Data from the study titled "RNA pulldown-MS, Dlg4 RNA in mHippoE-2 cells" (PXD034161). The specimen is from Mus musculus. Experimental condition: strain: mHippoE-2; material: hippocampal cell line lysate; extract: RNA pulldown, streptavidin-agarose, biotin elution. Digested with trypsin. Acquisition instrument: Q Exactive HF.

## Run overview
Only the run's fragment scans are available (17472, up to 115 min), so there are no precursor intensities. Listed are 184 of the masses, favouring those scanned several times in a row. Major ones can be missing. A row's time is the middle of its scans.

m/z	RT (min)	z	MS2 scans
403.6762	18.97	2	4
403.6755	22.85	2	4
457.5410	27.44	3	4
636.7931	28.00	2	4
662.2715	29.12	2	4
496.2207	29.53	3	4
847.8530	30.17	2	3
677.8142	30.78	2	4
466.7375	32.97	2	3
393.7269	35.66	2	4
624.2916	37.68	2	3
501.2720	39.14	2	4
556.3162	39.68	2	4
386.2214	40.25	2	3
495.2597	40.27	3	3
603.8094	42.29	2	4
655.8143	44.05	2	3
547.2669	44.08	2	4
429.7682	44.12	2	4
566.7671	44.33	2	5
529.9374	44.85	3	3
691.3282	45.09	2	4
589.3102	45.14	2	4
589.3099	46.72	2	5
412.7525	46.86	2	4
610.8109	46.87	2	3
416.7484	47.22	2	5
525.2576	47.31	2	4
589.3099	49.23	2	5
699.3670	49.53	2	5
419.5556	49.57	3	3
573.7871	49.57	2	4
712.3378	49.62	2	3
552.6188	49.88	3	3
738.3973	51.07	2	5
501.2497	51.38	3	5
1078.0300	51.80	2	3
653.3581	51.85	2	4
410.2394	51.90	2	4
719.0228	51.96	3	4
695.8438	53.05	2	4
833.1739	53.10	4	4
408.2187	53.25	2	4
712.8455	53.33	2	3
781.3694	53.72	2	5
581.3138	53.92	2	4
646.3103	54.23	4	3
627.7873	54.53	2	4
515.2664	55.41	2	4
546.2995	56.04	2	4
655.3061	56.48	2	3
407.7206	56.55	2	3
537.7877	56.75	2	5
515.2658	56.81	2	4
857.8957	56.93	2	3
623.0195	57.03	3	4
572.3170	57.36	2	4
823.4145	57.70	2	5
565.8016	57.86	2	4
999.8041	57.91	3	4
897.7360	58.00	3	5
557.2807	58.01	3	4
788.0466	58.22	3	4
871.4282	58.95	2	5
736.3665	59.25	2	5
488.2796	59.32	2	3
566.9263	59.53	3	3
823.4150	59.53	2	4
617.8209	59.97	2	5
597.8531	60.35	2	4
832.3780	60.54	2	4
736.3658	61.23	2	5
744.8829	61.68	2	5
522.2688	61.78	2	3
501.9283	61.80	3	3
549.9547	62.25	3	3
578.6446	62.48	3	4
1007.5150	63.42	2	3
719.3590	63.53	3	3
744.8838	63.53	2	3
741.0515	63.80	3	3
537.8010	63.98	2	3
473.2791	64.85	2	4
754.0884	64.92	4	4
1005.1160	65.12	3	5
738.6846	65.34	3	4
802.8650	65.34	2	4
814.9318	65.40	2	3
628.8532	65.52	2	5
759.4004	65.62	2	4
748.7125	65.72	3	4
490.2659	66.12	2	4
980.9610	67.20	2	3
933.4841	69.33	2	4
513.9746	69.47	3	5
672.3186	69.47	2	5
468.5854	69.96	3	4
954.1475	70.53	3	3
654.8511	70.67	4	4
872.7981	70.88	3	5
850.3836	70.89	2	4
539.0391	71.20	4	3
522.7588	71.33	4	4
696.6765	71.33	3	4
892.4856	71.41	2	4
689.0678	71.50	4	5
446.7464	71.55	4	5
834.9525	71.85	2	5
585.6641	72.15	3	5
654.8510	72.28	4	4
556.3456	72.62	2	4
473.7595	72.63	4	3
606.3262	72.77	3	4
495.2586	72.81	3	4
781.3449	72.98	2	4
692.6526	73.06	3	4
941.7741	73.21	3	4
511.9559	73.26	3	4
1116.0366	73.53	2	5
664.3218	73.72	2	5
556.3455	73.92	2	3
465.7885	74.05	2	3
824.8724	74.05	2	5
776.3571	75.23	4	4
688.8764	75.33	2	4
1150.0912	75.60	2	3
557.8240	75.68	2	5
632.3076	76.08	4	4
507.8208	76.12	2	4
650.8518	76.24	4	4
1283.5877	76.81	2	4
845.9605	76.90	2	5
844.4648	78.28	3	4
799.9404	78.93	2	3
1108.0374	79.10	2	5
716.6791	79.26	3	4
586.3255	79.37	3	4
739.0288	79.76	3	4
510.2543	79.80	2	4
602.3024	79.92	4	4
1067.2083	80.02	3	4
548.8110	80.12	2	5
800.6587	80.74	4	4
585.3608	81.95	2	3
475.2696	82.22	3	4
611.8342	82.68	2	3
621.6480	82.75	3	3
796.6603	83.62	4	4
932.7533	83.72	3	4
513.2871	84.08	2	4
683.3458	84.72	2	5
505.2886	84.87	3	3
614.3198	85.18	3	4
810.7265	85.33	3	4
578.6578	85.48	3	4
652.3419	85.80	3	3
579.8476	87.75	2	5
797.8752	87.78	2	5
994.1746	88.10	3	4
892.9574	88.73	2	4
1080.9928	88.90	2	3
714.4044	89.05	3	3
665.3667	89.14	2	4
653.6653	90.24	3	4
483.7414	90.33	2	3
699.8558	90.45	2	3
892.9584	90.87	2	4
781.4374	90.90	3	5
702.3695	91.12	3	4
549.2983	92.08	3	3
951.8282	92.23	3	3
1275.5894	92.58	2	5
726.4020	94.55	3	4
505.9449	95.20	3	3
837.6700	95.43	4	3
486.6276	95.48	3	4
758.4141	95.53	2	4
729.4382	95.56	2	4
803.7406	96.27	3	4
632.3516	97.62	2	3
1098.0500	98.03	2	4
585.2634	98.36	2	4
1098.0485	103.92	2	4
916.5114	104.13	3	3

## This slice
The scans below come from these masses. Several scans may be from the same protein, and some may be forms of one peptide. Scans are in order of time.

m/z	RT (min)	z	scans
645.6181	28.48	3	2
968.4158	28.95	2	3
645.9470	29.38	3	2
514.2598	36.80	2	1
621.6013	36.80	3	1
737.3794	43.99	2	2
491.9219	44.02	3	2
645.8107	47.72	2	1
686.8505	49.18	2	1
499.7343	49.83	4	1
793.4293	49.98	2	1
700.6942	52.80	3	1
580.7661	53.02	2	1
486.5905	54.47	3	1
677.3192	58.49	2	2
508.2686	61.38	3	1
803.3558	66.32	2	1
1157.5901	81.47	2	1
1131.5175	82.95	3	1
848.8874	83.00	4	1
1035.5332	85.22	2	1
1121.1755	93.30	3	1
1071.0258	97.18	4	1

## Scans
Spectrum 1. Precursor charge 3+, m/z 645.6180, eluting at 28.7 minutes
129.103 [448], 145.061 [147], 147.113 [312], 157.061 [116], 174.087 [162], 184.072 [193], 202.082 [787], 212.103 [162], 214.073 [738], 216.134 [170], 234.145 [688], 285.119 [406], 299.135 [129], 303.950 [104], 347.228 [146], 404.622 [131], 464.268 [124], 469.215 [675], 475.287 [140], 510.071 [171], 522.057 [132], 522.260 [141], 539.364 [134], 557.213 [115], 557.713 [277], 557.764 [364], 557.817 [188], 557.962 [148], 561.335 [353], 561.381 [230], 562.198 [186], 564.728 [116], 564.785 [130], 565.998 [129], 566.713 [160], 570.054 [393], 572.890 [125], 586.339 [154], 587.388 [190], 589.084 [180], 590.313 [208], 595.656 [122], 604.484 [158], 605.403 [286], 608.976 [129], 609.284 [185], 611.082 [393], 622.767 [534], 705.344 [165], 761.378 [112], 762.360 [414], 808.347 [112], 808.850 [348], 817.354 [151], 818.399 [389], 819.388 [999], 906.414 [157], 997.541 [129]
Match: NSTPNSSGGGGGGSGGNDQLSK, 0.90
Ion assignments: y1 at 147.113 | y2 at 234.145 | y3 at 347.228 | y4 at 475.287 | y5 at 590.313 | y7 at 761.378 | y8 at 818.399 | b2 at 202.082 | y1-H2O at 129.103 | y2-H2O at 216.134 | y19-NH3(2+) at 808.347 | b2-H2O at 184.072 | b3-H2O at 285.119 | a2 at 174.087 | internal PNS at 299.135

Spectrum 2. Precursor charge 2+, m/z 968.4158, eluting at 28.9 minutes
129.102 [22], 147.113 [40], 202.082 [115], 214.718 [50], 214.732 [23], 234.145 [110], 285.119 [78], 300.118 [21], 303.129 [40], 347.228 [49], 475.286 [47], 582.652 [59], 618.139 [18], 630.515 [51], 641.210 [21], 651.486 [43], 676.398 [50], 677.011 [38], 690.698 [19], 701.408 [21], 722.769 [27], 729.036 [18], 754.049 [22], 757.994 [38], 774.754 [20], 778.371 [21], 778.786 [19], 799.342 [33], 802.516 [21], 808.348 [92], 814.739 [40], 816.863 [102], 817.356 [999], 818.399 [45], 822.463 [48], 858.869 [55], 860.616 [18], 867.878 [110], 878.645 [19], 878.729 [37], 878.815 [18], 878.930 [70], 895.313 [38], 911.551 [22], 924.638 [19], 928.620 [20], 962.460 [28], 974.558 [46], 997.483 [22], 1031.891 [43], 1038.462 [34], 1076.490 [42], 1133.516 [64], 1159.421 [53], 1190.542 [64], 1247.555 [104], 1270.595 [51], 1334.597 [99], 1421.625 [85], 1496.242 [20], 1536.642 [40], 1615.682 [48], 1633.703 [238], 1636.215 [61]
Relative to scan 1, this peptide measures about 0.98 Da heavier. The peaks in common include scan 1's b2, y1, y2, y3, y4 and y8.
Match: NSTPN[Deamidated]SSGGGGGGSGGNDQLSK, 0.99
Ion assignments: y1 at 147.113 | y2 at 234.145 | y3 at 347.228 | y4 at 475.286 | y8 at 818.399 | y10 at 962.460 | y12 at 1076.490 | y13 at 1133.516 | y14 at 1190.542 | y15 at 1247.555 | y16 at 1334.597 | y17 at 1421.625 | y18 at 1536.642 | y19 at 1633.703 | y19(2+) at 817.356 | y20(2+) at 867.878 | b2 at 202.082 | b3 at 303.129 | y1-H2O at 129.102 | y19-H2O at 1615.682 | y19-H2O(2+) at 808.348 | y20-H2O(2+) at 858.869 | b3-H2O at 285.119 | internal PN[Deamidated]S at 300.118

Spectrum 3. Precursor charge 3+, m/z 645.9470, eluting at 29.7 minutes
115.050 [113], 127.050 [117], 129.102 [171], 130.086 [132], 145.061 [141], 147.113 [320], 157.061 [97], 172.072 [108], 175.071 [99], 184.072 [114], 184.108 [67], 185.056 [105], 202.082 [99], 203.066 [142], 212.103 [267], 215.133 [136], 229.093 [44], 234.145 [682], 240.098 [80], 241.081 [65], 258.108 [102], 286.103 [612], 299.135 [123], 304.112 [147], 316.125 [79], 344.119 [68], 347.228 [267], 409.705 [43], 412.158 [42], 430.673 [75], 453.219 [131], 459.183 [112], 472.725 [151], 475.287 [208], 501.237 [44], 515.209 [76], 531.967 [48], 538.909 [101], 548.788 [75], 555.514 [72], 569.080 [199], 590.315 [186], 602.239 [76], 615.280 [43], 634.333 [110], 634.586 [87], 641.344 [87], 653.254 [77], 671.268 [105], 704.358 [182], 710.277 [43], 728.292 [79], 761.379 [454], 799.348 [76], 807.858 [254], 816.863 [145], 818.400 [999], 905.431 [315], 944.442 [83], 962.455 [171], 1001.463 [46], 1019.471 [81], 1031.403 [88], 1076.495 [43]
Same neutral mass as scan 2, in a different charge state. A modification may sit on another residue here, which would move the fragments between the two sites. The peaks in common include scan 2's y1, y2, y3, y4, y8, y10 and y12.
Match: N[Deamidated]STPNSSGGGGGGSGGNDQLSK, 0.95
Ion assignments: y1 at 147.113 | y2 at 234.145 | y3 at 347.228 | y4 at 475.287 | y5 at 590.315 | y6 at 704.358 | y7 at 761.379 | y8 at 818.400 | y8(2+) at 409.705 | y9 at 905.431 | y9(2+) at 453.219 | y10 at 962.455 | y11 at 1019.471 | y12 at 1076.495 | y19(2+) at 816.863 | b2 at 203.066 | b3 at 304.112 | b5 at 515.209 | b6 at 602.239 | b13 at 1031.403 | y1-H2O at 129.102 | y1-NH3 at 130.086 | y10-H2O at 944.442 | y10-H2O(2+) at 472.725 | y11-H2O at 1001.463 | y11-H2O(2+) at 501.237 | y15-H2O(2+) at 615.280 | y19-H2O(2+) at 807.858 | b2-H2O at 185.056 | b3-H2O at 286.103 | b7-H2O at 671.268 | a2 at 175.071 | internal GG at 115.050 | internal SG-H2O at 127.050 | internal SG at 145.061 | internal GN at 172.072 | internal NS-H2O at 184.072 | internal PN-CO at 184.108 | internal NS at 202.082 | internal PN at 212.103 | internal GGN at 229.093 | internal PNS at 299.135 | internal SGGN at 316.125 | internal GGND at 344.119

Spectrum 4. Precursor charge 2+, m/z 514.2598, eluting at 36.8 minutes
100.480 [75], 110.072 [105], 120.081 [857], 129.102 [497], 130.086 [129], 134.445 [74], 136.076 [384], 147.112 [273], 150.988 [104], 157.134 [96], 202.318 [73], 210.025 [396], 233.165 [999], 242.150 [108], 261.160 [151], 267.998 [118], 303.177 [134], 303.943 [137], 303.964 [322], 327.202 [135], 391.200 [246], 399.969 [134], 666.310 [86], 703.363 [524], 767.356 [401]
Match: FITSSTPM[Oxidation]K, 0.99
Ion assignments: y1 at 147.112 | y3 at 391.200 | y6 at 666.310 | y7 at 767.356 | b2 at 261.160 | y1-H2O at 129.102 | y1-NH3 at 130.086 | y3-CH4SO at 327.202 | y7-CH4SO at 703.363 | a2 at 233.165 | imm F at 120.081

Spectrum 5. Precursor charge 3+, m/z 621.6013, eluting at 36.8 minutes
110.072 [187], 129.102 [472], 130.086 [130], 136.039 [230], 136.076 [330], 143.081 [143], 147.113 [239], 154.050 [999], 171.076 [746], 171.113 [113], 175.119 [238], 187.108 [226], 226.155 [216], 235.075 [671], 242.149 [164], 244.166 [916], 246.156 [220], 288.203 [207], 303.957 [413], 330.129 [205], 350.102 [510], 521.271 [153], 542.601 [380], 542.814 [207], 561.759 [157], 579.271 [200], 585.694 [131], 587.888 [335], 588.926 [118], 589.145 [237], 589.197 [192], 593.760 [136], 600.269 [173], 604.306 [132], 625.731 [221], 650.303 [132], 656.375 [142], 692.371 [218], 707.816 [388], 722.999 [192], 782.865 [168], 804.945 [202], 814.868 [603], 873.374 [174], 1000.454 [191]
Match: SM[Oxidation]DVDLNQAHM[Oxidation]EDTPK, 0.99
Ion assignments: y1 at 147.113 | y2 at 244.166 | y7 at 873.374 | y10(2+) at 593.760 | y11(2+) at 650.303 | y12(2+) at 707.816 | y14(2+) at 814.868 | b2 at 235.075 | b3 at 350.102 | y1-H2O at 129.102 | y1-NH3 at 130.086 | y2-H2O at 226.155 | y10-CH4SO(2+) at 561.759 | y14-CH4SO(2+) at 782.865 | b2-CH4SO at 171.076 | p-CH4SO(3+) at 600.269 | internal DVD at 330.129 | imm H at 110.072

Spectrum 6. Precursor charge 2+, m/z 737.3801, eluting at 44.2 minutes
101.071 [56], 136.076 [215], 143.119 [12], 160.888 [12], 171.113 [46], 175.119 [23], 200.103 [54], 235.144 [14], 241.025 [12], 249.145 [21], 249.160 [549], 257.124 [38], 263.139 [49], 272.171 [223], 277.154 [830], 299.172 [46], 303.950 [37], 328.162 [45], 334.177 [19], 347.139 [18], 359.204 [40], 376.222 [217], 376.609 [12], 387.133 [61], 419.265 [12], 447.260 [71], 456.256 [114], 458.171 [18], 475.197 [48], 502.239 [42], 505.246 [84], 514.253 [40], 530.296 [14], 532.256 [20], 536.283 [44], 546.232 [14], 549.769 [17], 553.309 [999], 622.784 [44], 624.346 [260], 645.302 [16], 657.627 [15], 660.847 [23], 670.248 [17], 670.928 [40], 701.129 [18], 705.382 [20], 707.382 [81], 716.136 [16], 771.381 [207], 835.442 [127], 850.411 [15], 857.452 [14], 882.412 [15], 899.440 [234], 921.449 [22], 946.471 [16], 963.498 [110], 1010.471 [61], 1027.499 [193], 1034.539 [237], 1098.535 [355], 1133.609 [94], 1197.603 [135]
Match: LYVAQQM[Oxidation]APPSPR, 0.99
Ion assignments: y1 at 175.119 | y2 at 272.171 | y3 at 359.204 | y4 at 456.256 | y5 at 553.309 | y6 at 624.346 | y7 at 771.381 | y8 at 899.440 | y9 at 1027.499 | y9(2+) at 514.253 | y10 at 1098.535 | y10(2+) at 549.769 | y11 at 1197.603 | b2 at 277.154 | b3 at 376.222 | b4 at 447.260 | b7 at 850.411 | b8 at 921.449 | y5-NH3 at 536.283 | y7-CH4SO at 707.382 | y8-CH4SO at 835.442 | y8-NH3 at 882.412 | y9-CH4SO at 963.498 | y9-NH3 at 1010.471 | y9-H2O(2+) at 505.246 | y10-CH4SO at 1034.539 | y11-CH4SO at 1133.609 | b8-CH4SO at 857.452 | a2 at 249.160 | a4 at 419.265 | p-CH4SO(2+) at 705.382 | internal VA-CO at 143.119 | internal VA at 171.113 | internal AQ at 200.103 | internal YV-CO at 235.144 | internal QQ at 257.124 | internal YV at 263.139 | internal VAQ at 299.172 | internal AQQ at 328.162 | internal YVA at 334.177 | internal QM[Oxidation]A at 347.139 | internal AQQM[Oxidation] at 475.197 | imm Q at 101.071 | imm Y at 136.076

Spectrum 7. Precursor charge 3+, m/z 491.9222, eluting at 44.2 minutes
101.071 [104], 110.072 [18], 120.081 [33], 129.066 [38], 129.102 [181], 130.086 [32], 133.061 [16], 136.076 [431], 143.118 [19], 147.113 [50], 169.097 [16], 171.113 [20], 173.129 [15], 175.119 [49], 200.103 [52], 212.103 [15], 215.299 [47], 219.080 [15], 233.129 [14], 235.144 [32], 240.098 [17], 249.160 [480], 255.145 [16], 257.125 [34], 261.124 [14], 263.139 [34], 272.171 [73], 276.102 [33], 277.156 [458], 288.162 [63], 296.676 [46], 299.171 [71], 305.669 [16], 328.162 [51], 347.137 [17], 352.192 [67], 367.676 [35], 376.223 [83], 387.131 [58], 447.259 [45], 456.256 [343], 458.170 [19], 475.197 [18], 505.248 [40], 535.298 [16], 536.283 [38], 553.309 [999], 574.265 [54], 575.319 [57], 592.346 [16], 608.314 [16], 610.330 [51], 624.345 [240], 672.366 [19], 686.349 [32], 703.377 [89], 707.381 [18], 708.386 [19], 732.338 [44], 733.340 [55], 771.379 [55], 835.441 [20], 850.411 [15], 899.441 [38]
Same neutral mass as scan 6, in a different charge state and at about the same time. The peaks in common include that scan's b7, y1, y2, y4, y5, y6, y7 and y8.
Match: LYVAQQM[Oxidation]APPSPR, 0.99
Ion assignments: y1 at 175.119 | y2 at 272.171 | y4 at 456.256 | y5 at 553.309 | y6 at 624.345 | y7 at 771.379 | y8 at 899.441 | b2 at 277.156 | b3 at 376.223 | b4 at 447.259 | b5 at 575.319 | b6 at 703.377 | b7 at 850.411 | y2-NH3 at 255.145 | y5-H2O at 535.298 | y5-NH3 at 536.283 | y7-CH4SO at 707.381 | y8-CH4SO at 835.441 | y9-H2O(2+) at 505.248 | b6-NH3 at 686.349 | a2 at 249.160 | internal VA-CO at 143.118 | internal AP at 169.097 | internal VA at 171.113 | internal AQ at 200.103 | internal M[Oxidation]A at 219.080 | internal YV-CO at 235.144 | internal QQ at 257.125 | internal YV at 263.139 | internal QM[Oxidation] at 276.102 | internal VAQ at 299.171 | internal AQQ at 328.162 | internal QM[Oxidation]A at 347.137 | internal AQQM[Oxidation] at 475.197 | imm Q at 101.071 | imm Y at 136.076

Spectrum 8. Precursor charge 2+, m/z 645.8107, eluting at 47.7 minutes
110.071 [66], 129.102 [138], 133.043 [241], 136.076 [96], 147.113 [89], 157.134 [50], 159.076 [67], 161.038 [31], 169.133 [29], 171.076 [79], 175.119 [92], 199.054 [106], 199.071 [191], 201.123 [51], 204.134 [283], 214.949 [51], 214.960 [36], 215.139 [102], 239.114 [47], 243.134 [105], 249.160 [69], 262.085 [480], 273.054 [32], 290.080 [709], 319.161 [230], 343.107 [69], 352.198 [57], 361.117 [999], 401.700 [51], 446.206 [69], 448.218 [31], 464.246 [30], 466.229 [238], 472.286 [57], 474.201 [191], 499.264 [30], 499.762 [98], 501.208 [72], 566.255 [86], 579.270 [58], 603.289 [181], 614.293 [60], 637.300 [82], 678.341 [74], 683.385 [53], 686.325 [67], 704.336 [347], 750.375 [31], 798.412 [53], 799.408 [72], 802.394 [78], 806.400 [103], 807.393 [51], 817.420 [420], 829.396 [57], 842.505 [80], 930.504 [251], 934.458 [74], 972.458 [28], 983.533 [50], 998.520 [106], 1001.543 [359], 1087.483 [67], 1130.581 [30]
Match: C[Carbamidomethyl]EAIITHFN[Deamidated]GK, 0.99
Ion assignments: y1 at 147.113 | y2 at 204.134 | y3 at 319.161 | y4 at 466.229 | y5 at 603.289 | y6 at 704.336 | y7 at 817.420 | y8 at 930.504 | y9 at 1001.543 | y10 at 1130.581 | b2 at 290.080 | b3 at 361.117 | b4 at 474.201 | b8 at 972.458 | b9 at 1087.483 | y1-H2O at 129.102 | y4-H2O at 448.218 | y6-H2O at 686.325 | y7-H2O at 799.408 | y9-H2O at 983.533 | b3-H2O at 343.107 | a1 at 133.043 | a2 at 262.085 | a4 at 446.206 | p-NH3(2+) at 637.300 | internal IT at 215.139 | internal TH at 239.114 | internal ITH at 352.198 | internal ITHF at 499.264 | internal THFN[Deamidated] at 501.208 | imm H at 110.071

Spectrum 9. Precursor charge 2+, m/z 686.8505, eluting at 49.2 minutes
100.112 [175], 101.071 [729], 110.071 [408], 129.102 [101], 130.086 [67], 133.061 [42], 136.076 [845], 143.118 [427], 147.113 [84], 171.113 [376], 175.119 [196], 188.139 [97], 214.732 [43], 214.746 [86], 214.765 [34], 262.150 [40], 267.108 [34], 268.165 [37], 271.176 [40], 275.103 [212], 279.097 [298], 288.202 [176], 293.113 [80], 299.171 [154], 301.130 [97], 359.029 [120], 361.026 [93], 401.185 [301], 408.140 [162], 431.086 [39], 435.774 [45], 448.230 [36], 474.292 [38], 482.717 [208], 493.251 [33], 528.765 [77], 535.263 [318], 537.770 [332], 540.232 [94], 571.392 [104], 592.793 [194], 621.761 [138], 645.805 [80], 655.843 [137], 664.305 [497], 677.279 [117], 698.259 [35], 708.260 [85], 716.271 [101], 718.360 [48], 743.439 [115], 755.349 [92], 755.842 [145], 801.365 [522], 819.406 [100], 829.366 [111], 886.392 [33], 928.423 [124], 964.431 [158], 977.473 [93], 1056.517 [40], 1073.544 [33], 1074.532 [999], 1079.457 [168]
Match: GLQPGTTDQ[Deamidated]DLVK, 0.98
Ion assignments: y1 at 147.113 | y4 at 474.292 | y6 at 718.360 | y7 at 819.406 | y9 at 977.473 | y10 at 1074.532 | y10(2+) at 537.770 | b2 at 171.113 | b3 at 299.171 | y1-H2O at 129.102 | y1-NH3 at 130.086 | y10-H2O at 1056.517 | y10-H2O(2+) at 528.765 | y11-H2O(2+) at 592.793 | a2 at 143.118 | a3 at 271.176 | imm Q at 101.071

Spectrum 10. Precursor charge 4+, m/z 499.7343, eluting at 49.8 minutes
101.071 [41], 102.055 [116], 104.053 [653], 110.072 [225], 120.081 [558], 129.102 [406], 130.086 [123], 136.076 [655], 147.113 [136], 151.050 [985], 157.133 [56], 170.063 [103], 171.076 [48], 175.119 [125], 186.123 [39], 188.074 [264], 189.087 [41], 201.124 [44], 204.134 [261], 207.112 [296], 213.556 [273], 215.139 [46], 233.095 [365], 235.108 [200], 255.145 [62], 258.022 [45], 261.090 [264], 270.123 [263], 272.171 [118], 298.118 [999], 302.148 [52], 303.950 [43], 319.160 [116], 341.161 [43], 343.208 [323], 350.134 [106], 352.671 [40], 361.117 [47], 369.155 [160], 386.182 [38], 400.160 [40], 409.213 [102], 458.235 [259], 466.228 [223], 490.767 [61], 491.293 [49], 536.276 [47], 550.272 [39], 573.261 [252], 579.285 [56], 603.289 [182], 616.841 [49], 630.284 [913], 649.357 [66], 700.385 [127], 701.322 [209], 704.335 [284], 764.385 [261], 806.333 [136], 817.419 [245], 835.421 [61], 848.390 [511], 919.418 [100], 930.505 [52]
Relative to scan 8, this peptide measures about 705.30 Da heavier. The peaks in common include scan 8's y1, y2, y3, y4, y5, y6, y7 and y8.
Match: MESTEKC[Carbamidomethyl]EAIITHFN[Deamidated]GK, 0.99
Ion assignments: y1 at 147.113 | y2 at 204.134 | y3 at 319.160 | y4 at 466.228 | y5 at 603.289 | y5(2+) at 302.148 | y6 at 704.335 | y6(2+) at 352.671 | y7 at 817.419 | y7(2+) at 409.213 | y8 at 930.505 | y14(3+) at 550.272 | y15(3+) at 579.285 | b2 at 261.090 | y1-H2O at 129.102 | y1-NH3 at 130.086 | y2-H2O at 186.123 | a2 at 233.095 | internal C[Carbamidomethyl]EA at 361.117 | internal THF at 386.182 | internal HFN[Deamidated] at 400.160 | imm E at 102.055 | imm M at 104.053 | imm H at 110.072 | imm F at 120.081

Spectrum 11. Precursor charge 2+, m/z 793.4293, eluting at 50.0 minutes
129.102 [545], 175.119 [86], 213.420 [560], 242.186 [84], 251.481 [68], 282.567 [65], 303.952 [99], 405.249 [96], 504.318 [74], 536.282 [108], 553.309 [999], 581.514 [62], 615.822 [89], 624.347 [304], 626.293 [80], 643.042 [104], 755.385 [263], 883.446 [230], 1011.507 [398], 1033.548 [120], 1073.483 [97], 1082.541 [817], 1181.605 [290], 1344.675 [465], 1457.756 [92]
Compared with scan 6, this peptide measures about 112.10 Da heavier. Shared peaks include scan 6's y1, y5 and y6. Shifted by that mass: scan 6's b8 to 1033.548 (b9 here).
Match: KLYVAQQMAPPSPR, 0.99
Ion assignments: y1 at 175.119 | y5 at 553.309 | y6 at 624.347 | y7 at 755.385 | y8 at 883.446 | y9 at 1011.507 | y10 at 1082.541 | y11 at 1181.605 | y12 at 1344.675 | y13 at 1457.756 | b2 at 242.186 | b3 at 405.249 | b4 at 504.318 | b9 at 1033.548 | y5-NH3 at 536.282

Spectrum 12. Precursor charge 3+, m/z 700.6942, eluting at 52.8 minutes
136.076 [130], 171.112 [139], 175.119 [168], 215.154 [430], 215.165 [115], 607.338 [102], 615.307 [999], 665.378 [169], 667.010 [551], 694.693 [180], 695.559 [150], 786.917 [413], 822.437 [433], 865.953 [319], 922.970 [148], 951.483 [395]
Match: TPGNSAGADTLTTGVISPERR, 0.90
Ion assignments: y1 at 175.119 | y12(2+) at 665.378 | y15(2+) at 786.917 | y16(2+) at 822.437 | y17(2+) at 865.953 | y18(2+) at 922.970 | y19(2+) at 951.483 | y20(3+) at 667.010 | a2 at 171.112 | p-H2O(3+) at 694.693

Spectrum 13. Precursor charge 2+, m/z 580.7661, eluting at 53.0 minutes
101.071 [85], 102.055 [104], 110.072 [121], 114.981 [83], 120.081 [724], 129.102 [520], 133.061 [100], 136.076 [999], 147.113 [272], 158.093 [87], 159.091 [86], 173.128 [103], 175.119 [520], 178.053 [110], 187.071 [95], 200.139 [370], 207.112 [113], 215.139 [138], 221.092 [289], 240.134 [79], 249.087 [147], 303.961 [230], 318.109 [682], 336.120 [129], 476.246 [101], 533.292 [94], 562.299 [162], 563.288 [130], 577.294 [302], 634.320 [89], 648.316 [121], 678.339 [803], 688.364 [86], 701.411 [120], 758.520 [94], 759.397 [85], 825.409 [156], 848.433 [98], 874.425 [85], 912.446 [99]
Match: not identified

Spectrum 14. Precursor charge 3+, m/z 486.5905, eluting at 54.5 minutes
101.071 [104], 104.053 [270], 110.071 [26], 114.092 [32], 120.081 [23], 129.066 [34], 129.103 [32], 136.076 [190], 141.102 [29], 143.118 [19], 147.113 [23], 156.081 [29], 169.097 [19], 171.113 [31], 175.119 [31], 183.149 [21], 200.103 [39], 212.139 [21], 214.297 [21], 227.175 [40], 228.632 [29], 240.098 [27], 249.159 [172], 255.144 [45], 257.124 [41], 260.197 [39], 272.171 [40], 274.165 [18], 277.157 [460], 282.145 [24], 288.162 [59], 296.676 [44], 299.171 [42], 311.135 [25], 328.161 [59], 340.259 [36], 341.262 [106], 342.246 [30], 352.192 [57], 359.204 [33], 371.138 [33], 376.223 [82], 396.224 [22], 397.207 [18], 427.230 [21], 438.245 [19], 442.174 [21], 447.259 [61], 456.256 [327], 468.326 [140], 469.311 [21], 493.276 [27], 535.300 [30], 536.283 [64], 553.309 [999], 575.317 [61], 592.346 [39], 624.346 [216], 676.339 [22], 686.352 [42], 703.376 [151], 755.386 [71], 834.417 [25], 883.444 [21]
Against scan 7, the neutral mass is about 16.00 Da lighter. The peaks in common include that scan's b4, b5, b6, y1, y2, y4, y5 and y6. Moved by the same mass: scan 7's b7 to 834.417, y7 to 755.386, y8 to 883.444.
Match: LYVAQQMAPPSPR, 0.99
Ion assignments: y1 at 175.119 | y2 at 272.171 | y3 at 359.204 | y4 at 456.256 | y4(2+) at 228.632 | y5 at 553.309 | y6 at 624.346 | y7 at 755.386 | y8 at 883.444 | b2 at 277.157 | b3 at 376.223 | b4 at 447.259 | b5 at 575.317 | b6 at 703.376 | b7 at 834.417 | y2-NH3 at 255.144 | y4-H2O at 438.245 | y5-H2O at 535.300 | y5-NH3 at 536.283 | b6-NH3 at 686.352 | a2 at 249.159 | internal AP-CO at 141.102 | internal VA-CO at 143.118 | internal AP at 169.097 | internal VA at 171.113 | internal AQ at 200.103 | internal QQ at 257.124 | internal PPS at 282.145 | internal VAQ at 299.171 | internal AQQ at 328.161 | internal VAQQ at 427.230 | imm Q at 101.071 | imm M at 104.053 | imm Y at 136.076

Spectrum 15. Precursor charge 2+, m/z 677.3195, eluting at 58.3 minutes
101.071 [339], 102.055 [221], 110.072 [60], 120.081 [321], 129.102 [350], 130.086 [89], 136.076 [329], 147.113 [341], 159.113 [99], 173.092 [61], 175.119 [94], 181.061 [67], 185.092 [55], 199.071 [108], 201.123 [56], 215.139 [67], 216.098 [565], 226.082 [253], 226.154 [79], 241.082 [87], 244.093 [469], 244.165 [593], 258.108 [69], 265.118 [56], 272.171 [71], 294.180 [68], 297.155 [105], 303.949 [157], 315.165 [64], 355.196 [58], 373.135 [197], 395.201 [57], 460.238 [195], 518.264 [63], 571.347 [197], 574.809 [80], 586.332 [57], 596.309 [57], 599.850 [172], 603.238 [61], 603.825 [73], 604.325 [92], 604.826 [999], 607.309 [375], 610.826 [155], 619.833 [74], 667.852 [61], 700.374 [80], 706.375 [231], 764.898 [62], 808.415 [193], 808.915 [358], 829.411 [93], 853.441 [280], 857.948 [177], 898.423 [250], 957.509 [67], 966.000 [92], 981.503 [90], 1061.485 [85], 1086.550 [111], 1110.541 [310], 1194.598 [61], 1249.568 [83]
Match: NEEQFVFSEPK, 0.99
Ion assignments: y1 at 147.113 | y2 at 244.165 | y4 at 460.238 | y5 at 607.309 | y6 at 706.375 | y7 at 853.441 | y8 at 981.503 | y9 at 1110.541 | b2 at 244.093 | b3 at 373.135 | y1-H2O at 129.102 | y1-NH3 at 130.086 | y2-H2O at 226.154 | y3-H2O at 355.196 | b2-H2O at 226.082 | a2 at 216.098 | imm Q at 101.071 | imm E at 102.055 | imm F at 120.081
Another precursor seems to contribute: VSQVSLESLEKENVQSPR (3+), giving y1 at 175.119 | y2 at 272.171 | b3 at 315.165 | y5 at 586.332 | y6 at 700.374 | y7 at 829.411 | y8 at 957.509 | y9 at 1086.550

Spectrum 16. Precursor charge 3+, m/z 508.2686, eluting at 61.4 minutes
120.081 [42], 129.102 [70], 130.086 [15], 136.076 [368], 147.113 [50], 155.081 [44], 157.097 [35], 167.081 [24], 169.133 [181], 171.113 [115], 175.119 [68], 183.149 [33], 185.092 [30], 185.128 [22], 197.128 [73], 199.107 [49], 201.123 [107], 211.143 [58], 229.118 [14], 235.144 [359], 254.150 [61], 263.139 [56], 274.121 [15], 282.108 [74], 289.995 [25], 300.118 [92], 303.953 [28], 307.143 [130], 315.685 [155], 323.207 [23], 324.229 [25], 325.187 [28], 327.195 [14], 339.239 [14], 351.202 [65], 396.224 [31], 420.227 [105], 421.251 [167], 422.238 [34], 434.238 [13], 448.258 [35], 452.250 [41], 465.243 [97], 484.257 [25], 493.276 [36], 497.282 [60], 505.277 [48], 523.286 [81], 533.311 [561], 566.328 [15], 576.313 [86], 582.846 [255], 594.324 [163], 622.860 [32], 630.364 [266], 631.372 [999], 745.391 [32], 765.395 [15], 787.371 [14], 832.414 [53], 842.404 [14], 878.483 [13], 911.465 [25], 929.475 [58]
Match: TPPGVAAPSDPLLC[Carbamidomethyl]K, 0.99
Ion assignments: y1 at 147.113 | y2 at 307.143 | y3 at 420.227 | y4 at 533.311 | y5 at 630.364 | y5(2+) at 315.685 | y6 at 745.391 | y7 at 832.414 | y8 at 929.475 | y8(2+) at 465.243 | b2 at 199.107 | b5 at 452.250 | b6 at 523.286 | b7 at 594.324 | y1-H2O at 129.102 | y1-NH3 at 130.086 | y8-H2O at 911.465 | b5-H2O at 434.238 | b6-H2O at 505.277 | b7-H2O at 576.313 | a2 at 171.113 | a7 at 566.328 | internal PGV at 254.150 | internal PSD-H2O at 282.108 | internal PSD at 300.118 | internal PLL at 324.229 | internal PGVA at 325.187 | internal PPGV at 351.202 | internal PGVAA at 396.224 | internal PPGVA at 422.238 | internal PLLC[Carbamidomethyl] at 484.257 | internal PPGVAA at 493.276

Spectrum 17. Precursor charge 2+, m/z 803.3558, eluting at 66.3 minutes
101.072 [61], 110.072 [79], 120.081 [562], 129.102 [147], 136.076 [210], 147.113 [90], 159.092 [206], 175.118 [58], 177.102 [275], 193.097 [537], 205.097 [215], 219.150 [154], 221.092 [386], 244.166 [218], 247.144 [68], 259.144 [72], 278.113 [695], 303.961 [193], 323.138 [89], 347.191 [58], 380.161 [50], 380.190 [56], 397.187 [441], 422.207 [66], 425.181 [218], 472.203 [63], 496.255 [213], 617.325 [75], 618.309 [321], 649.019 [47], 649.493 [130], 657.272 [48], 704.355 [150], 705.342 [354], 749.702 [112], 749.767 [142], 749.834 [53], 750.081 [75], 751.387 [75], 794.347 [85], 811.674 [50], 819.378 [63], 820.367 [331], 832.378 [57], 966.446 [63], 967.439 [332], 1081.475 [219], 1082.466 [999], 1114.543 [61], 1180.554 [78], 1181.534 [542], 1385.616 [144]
Match: GYGFVDFDSPSSAQ[Deamidated]K, 0.98
Ion assignments: y1 at 147.113 | y3 at 347.191 | y6 at 618.309 | y7 at 705.342 | y8 at 820.367 | y9 at 967.439 | y10 at 1082.466 | y11 at 1181.534 | y13 at 1385.616 | b2 at 221.092 | b3 at 278.113 | b4 at 425.181 | y1-H2O at 129.102 | a2 at 193.097 | a4 at 397.187 | p-H2O(2+) at 794.347 | internal GF-CO at 177.102 | internal GF at 205.097 | internal FV-CO at 219.150 | internal FV at 247.144 | internal PSSAQ[Deamidated] at 472.203 | imm F at 120.081 | imm Y at 136.076

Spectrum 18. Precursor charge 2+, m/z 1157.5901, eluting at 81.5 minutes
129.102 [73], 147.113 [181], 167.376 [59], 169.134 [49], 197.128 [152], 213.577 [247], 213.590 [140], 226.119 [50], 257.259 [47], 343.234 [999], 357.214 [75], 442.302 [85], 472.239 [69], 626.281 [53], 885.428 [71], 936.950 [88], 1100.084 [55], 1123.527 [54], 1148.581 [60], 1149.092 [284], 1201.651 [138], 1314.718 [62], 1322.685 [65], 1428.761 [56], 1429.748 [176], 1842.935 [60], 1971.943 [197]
Match: DKLDGNELDLSLSDLN[Deamidated]EVPVK, 0.75
Ion assignments: y1 at 147.113 | y3 at 343.234 | y4 at 442.302 | y11 at 1201.651 | y12 at 1314.718 | y13 at 1429.748 | y17 at 1842.935 | y20(2+) at 1100.084 | b3 at 357.214 | b4 at 472.239 | b8 at 885.428 | b17(2+) at 936.950 | b18 at 1971.943 | y1-H2O at 129.102 | b2-H2O at 226.119 | b6-NH3 at 626.281 | p-H2O(2+) at 1148.581 | p-NH3(2+) at 1149.092 | internal VP-CO at 169.134 | internal VP at 197.128

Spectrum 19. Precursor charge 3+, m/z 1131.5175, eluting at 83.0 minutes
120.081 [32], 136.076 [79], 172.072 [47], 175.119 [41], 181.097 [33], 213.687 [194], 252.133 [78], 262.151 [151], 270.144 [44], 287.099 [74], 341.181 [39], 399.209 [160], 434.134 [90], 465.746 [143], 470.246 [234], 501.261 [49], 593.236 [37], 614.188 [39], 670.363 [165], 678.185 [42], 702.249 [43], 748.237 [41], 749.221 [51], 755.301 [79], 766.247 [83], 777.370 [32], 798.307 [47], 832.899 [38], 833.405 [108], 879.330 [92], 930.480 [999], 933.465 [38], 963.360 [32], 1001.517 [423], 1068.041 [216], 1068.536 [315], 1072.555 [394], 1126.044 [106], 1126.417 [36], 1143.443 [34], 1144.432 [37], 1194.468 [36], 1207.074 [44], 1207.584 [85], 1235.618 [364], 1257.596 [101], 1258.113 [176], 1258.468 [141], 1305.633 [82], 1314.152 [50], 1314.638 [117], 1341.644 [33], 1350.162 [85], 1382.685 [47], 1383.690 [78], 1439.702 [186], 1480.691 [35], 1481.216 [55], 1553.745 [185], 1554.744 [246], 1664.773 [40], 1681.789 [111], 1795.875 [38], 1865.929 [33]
Match: NGDM[Oxidation]GGM[Oxidation]ALTYDPTAALQNGFYAAPYSIAHSR, 0.99
Ion assignments: y1 at 175.119 | y2 at 262.151 | y3 at 399.209 | y4 at 470.246 | y6 at 670.363 | y8 at 930.480 | y8(2+) at 465.746 | y9 at 1001.517 | y9(2+) at 501.261 | y10 at 1072.555 | y11 at 1235.618 | y12 at 1382.685 | y13 at 1439.702 | y14 at 1553.745 | y14(2+) at 777.370 | y17 at 1865.929 | y17(2+) at 933.465 | y20(2+) at 1068.041 | y22(2+) at 1207.074 | y23(2+) at 1257.596 | y24(2+) at 1314.152 | b2 at 172.072 | b3 at 287.099 | b4 at 434.134 | b8 at 766.247 | b9 at 879.330 | b11 at 1143.443 | b12 at 1258.468 | y15-NH3 at 1664.773 | y15-NH3(2+) at 832.899 | y24-NH3(2+) at 1305.633 | b7-NH3 at 678.185 | b8-CH4SO at 702.249 | b8-H2O at 748.237 | b8-NH3 at 749.221 | b10-NH3 at 963.360 | b11-NH3 at 1126.417 | b12-CH4SO at 1194.468 | internal PTA-H2O at 252.133 | internal PTA at 270.144 | internal PTAA at 341.181 | imm F at 120.081 | imm Y at 136.076 | y20(2+) isotope at 1068.536 | y22(2+) isotope at 1207.584 | y12 isotope at 1383.690 | y14 isotope at 1554.744

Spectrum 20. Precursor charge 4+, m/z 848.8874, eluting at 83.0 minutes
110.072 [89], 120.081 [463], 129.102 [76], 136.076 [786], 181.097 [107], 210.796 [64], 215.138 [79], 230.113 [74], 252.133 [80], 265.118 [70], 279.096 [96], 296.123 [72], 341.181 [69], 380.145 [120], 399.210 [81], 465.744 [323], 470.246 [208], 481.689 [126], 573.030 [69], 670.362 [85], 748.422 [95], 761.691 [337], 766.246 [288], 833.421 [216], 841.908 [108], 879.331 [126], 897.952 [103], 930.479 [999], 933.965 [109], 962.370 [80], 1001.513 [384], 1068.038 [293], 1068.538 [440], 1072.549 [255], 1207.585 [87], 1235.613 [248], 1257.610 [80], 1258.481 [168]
The same neutral mass as scan 19, in a different charge state and at about the same time. Recurring here: scan 19's y6, y8, y8(2+), y9, y10, y11, y20(2+) and y23(2+).
Match: NGDM[Oxidation]GGM[Oxidation]ALTYDPTAALQNGFYAAPYSIAHSR, 0.90
Ion assignments: y3 at 399.210 | y4 at 470.246 | y6 at 670.362 | y7 at 833.421 | y8 at 930.479 | y8(2+) at 465.744 | y9 at 1001.513 | y10 at 1072.549 | y11 at 1235.613 | y16(2+) at 897.952 | y20(2+) at 1068.038 | y23(2+) at 1257.610 | b8 at 766.246 | b9 at 879.331 | b12 at 1258.481 | b10-H2O at 962.370 | internal LT at 215.138 | internal TY at 265.118 | internal YD at 279.096 | internal PTAA at 341.181 | internal TYD at 380.145 | imm H at 110.072 | imm F at 120.081 | imm Y at 136.076 | y20(2+) isotope at 1068.538

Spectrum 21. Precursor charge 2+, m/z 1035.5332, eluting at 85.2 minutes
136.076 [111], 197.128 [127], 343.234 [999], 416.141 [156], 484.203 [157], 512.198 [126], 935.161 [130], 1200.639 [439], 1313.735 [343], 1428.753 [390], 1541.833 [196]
Match: LDGNELDLSLSDLNEVPVK, 0.90
Ion assignments: y3 at 343.234 | y11 at 1200.639 | y12 at 1313.735 | y13 at 1428.753 | y14 at 1541.833 | b5-NH3 at 512.198 | internal VP at 197.128 | internal DGNE at 416.141

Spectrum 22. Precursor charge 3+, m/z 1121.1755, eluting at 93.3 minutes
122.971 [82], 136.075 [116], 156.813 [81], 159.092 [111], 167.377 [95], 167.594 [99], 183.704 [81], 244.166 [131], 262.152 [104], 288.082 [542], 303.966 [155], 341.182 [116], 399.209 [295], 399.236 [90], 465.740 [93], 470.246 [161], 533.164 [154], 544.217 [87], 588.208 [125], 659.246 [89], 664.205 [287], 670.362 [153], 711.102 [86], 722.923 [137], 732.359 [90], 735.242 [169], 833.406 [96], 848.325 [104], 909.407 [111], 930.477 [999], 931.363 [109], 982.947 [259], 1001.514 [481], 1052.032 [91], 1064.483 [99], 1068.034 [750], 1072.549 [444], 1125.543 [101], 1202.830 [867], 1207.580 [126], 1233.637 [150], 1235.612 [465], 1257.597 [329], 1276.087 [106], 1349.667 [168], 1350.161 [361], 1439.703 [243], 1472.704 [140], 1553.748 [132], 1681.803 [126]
Against scan 20, the neutral mass is about 31.02 Da lighter. Recurring here: that scan's y6, y8, y8(2+), y9, y10, y11, y20(2+) and y23(2+). Shifted by that mass: that scan's b8 to 735.242, b9 to 848.325.
Match: N[Deamidated]GDMGGMALTYDPTAALQNGFYAAPYSIAHSR, 0.98
Ion assignments: y2 at 262.152 | y3 at 399.209 | y4 at 470.246 | y6 at 670.362 | y8 at 930.477 | y8(2+) at 465.740 | y9 at 1001.514 | y10 at 1072.549 | y11 at 1235.612 | y13 at 1439.703 | y14 at 1553.748 | y15 at 1681.803 | y20(2+) at 1068.034 | y21(2+) at 1125.543 | y23(2+) at 1257.597 | y25(2+) at 1349.667 | b3 at 288.082 | b6 at 533.164 | b7 at 664.205 | b8 at 735.242 | b9 at 848.325 | b10-H2O at 931.363 | internal PTAA at 341.182 | imm Y at 136.075 | y25(2+) isotope at 1350.161

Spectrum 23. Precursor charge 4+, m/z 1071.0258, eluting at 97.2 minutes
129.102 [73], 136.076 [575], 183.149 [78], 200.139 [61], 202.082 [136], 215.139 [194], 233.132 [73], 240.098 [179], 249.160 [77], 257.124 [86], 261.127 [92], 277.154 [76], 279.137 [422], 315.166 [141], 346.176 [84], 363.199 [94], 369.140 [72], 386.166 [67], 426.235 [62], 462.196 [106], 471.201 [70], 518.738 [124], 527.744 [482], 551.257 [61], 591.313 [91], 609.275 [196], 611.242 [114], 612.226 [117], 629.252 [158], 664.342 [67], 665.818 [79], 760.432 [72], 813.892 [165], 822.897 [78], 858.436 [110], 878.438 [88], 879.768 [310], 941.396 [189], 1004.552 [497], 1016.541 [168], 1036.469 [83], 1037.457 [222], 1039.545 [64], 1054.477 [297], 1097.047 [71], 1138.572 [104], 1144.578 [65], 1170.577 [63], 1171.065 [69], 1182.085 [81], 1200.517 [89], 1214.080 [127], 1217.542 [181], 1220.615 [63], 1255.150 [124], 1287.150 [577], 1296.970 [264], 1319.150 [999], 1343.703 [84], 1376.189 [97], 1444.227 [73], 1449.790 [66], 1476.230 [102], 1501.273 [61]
Match: QQEQDPTNLYISNLPLSM[Oxidation]DEQELEGM[Oxidation]LKPFGQVISTR, 0.90
Ion assignments: y3 at 363.199 | y7 at 760.432 | y9 at 1004.552 | y13 at 1449.790 | y19(2+) at 1097.047 | y21(2+) at 1214.080 | y23(2+) at 1319.150 | y23(3+) at 879.768 | y26(2+) at 1476.230 | b2 at 257.124 | b3 at 386.166 | b5 at 629.252 | b8 at 941.396 | b9 at 1054.477 | b10 at 1217.542 | y3-NH3 at 346.176 | y21-CH4SO(2+) at 1182.085 | y23-CH4SO(2+) at 1287.150 | y26-CH4SO(2+) at 1444.227 | b2-NH3 at 240.098 | b3-NH3 at 369.140 | b5-H2O at 611.242 | b5-NH3 at 612.226 | b9-H2O at 1036.469 | b9-NH3 at 1037.457 | b10-NH3 at 1200.517 | internal SN at 202.082 | internal M[Oxidation]L-CO at 233.132 | internal LY-CO at 249.160 | internal M[Oxidation]L at 261.127 | internal LY at 277.154 | internal ISN at 315.166 | internal PTNL at 426.235 | imm Y at 136.076

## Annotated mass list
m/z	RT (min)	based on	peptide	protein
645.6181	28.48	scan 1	NSTPNSSGGGGGGSGGNDQLSK	Rbms2
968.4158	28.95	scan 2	NSTPN[Deamidated]SSGGGGGGSGGNDQLSK	Rbms2
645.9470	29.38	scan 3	N[Deamidated]STPNSSGGGGGGSGGNDQLSK	Rbms2
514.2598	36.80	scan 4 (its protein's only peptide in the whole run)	FITSSTPM[Oxidation]K	Foxred1 (rests on one peptide)
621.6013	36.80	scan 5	SM[Oxidation]DVDLNQAHM[Oxidation]EDTPK	Melk
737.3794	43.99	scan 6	LYVAQQM[Oxidation]APPSPR	Rbms2
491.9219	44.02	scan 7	LYVAQQM[Oxidation]APPSPR	Rbms2
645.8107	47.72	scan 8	C[Carbamidomethyl]EAIITHFN[Deamidated]GK	Rbms2
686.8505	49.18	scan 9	GLQPGTTDQ[Deamidated]DLVK	Rbms2
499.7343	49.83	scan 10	MESTEKC[Carbamidomethyl]EAIITHFN[Deamidated]GK	Rbms2
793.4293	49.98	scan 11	KLYVAQQMAPPSPR	Rbms2
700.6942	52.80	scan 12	TPGNSAGADTLTTGVISPERR	Melk
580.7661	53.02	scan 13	no label	-
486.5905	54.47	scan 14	LYVAQQMAPPSPR	Rbms2
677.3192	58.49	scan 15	NEEQFVFSEPK	Melk
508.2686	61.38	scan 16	TPPGVAAPSDPLLC[Carbamidomethyl]K	Rbms2
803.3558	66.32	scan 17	GYGFVDFDSPSSAQ[Deamidated]K	Rbms2
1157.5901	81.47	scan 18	DKLDGNELDLSLSDLN[Deamidated]EVPVK (uncertain)	Lrrc59, if the peptide is right
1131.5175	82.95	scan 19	NGDM[Oxidation]GGM[Oxidation]ALTYDPTAALQNGFYAAPYSIAHSR	Rbms2
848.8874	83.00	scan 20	NGDM[Oxidation]GGM[Oxidation]ALTYDPTAALQNGFYAAPYSIAHSR	Rbms2
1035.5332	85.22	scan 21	LDGNELDLSLSDLNEVPVK	Lrrc59
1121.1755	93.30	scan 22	N[Deamidated]GDMGGMALTYDPTAALQNGFYAAPYSIAHSR	Rbms2
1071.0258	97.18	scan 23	QQEQDPTNLYISNLPLSM[Oxidation]DEQELEGM[Oxidation]LKPFGQVISTR	Rbms2

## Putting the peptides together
- Scans 1, 2, 3, 6, 7, 8, 9, 10, 11, 14, 16, 17, 19, 20, 22 and 23: 10 peptides of RNA-binding motif, single-stranded-interacting protein 2 (Rbms2, Q8VC70). These scans cover residues 22-57, 64-76, 100-114, 131-167, 184-200, 204-218 and 243-274 of its 383 residues.
- Scans 5, 12 and 15: 3 peptides of Maternal embryonic leucine zipper kinase (Melk, Q61846). These scans cover residues 427-437, 474-494 and 497-512 of its 643 residues.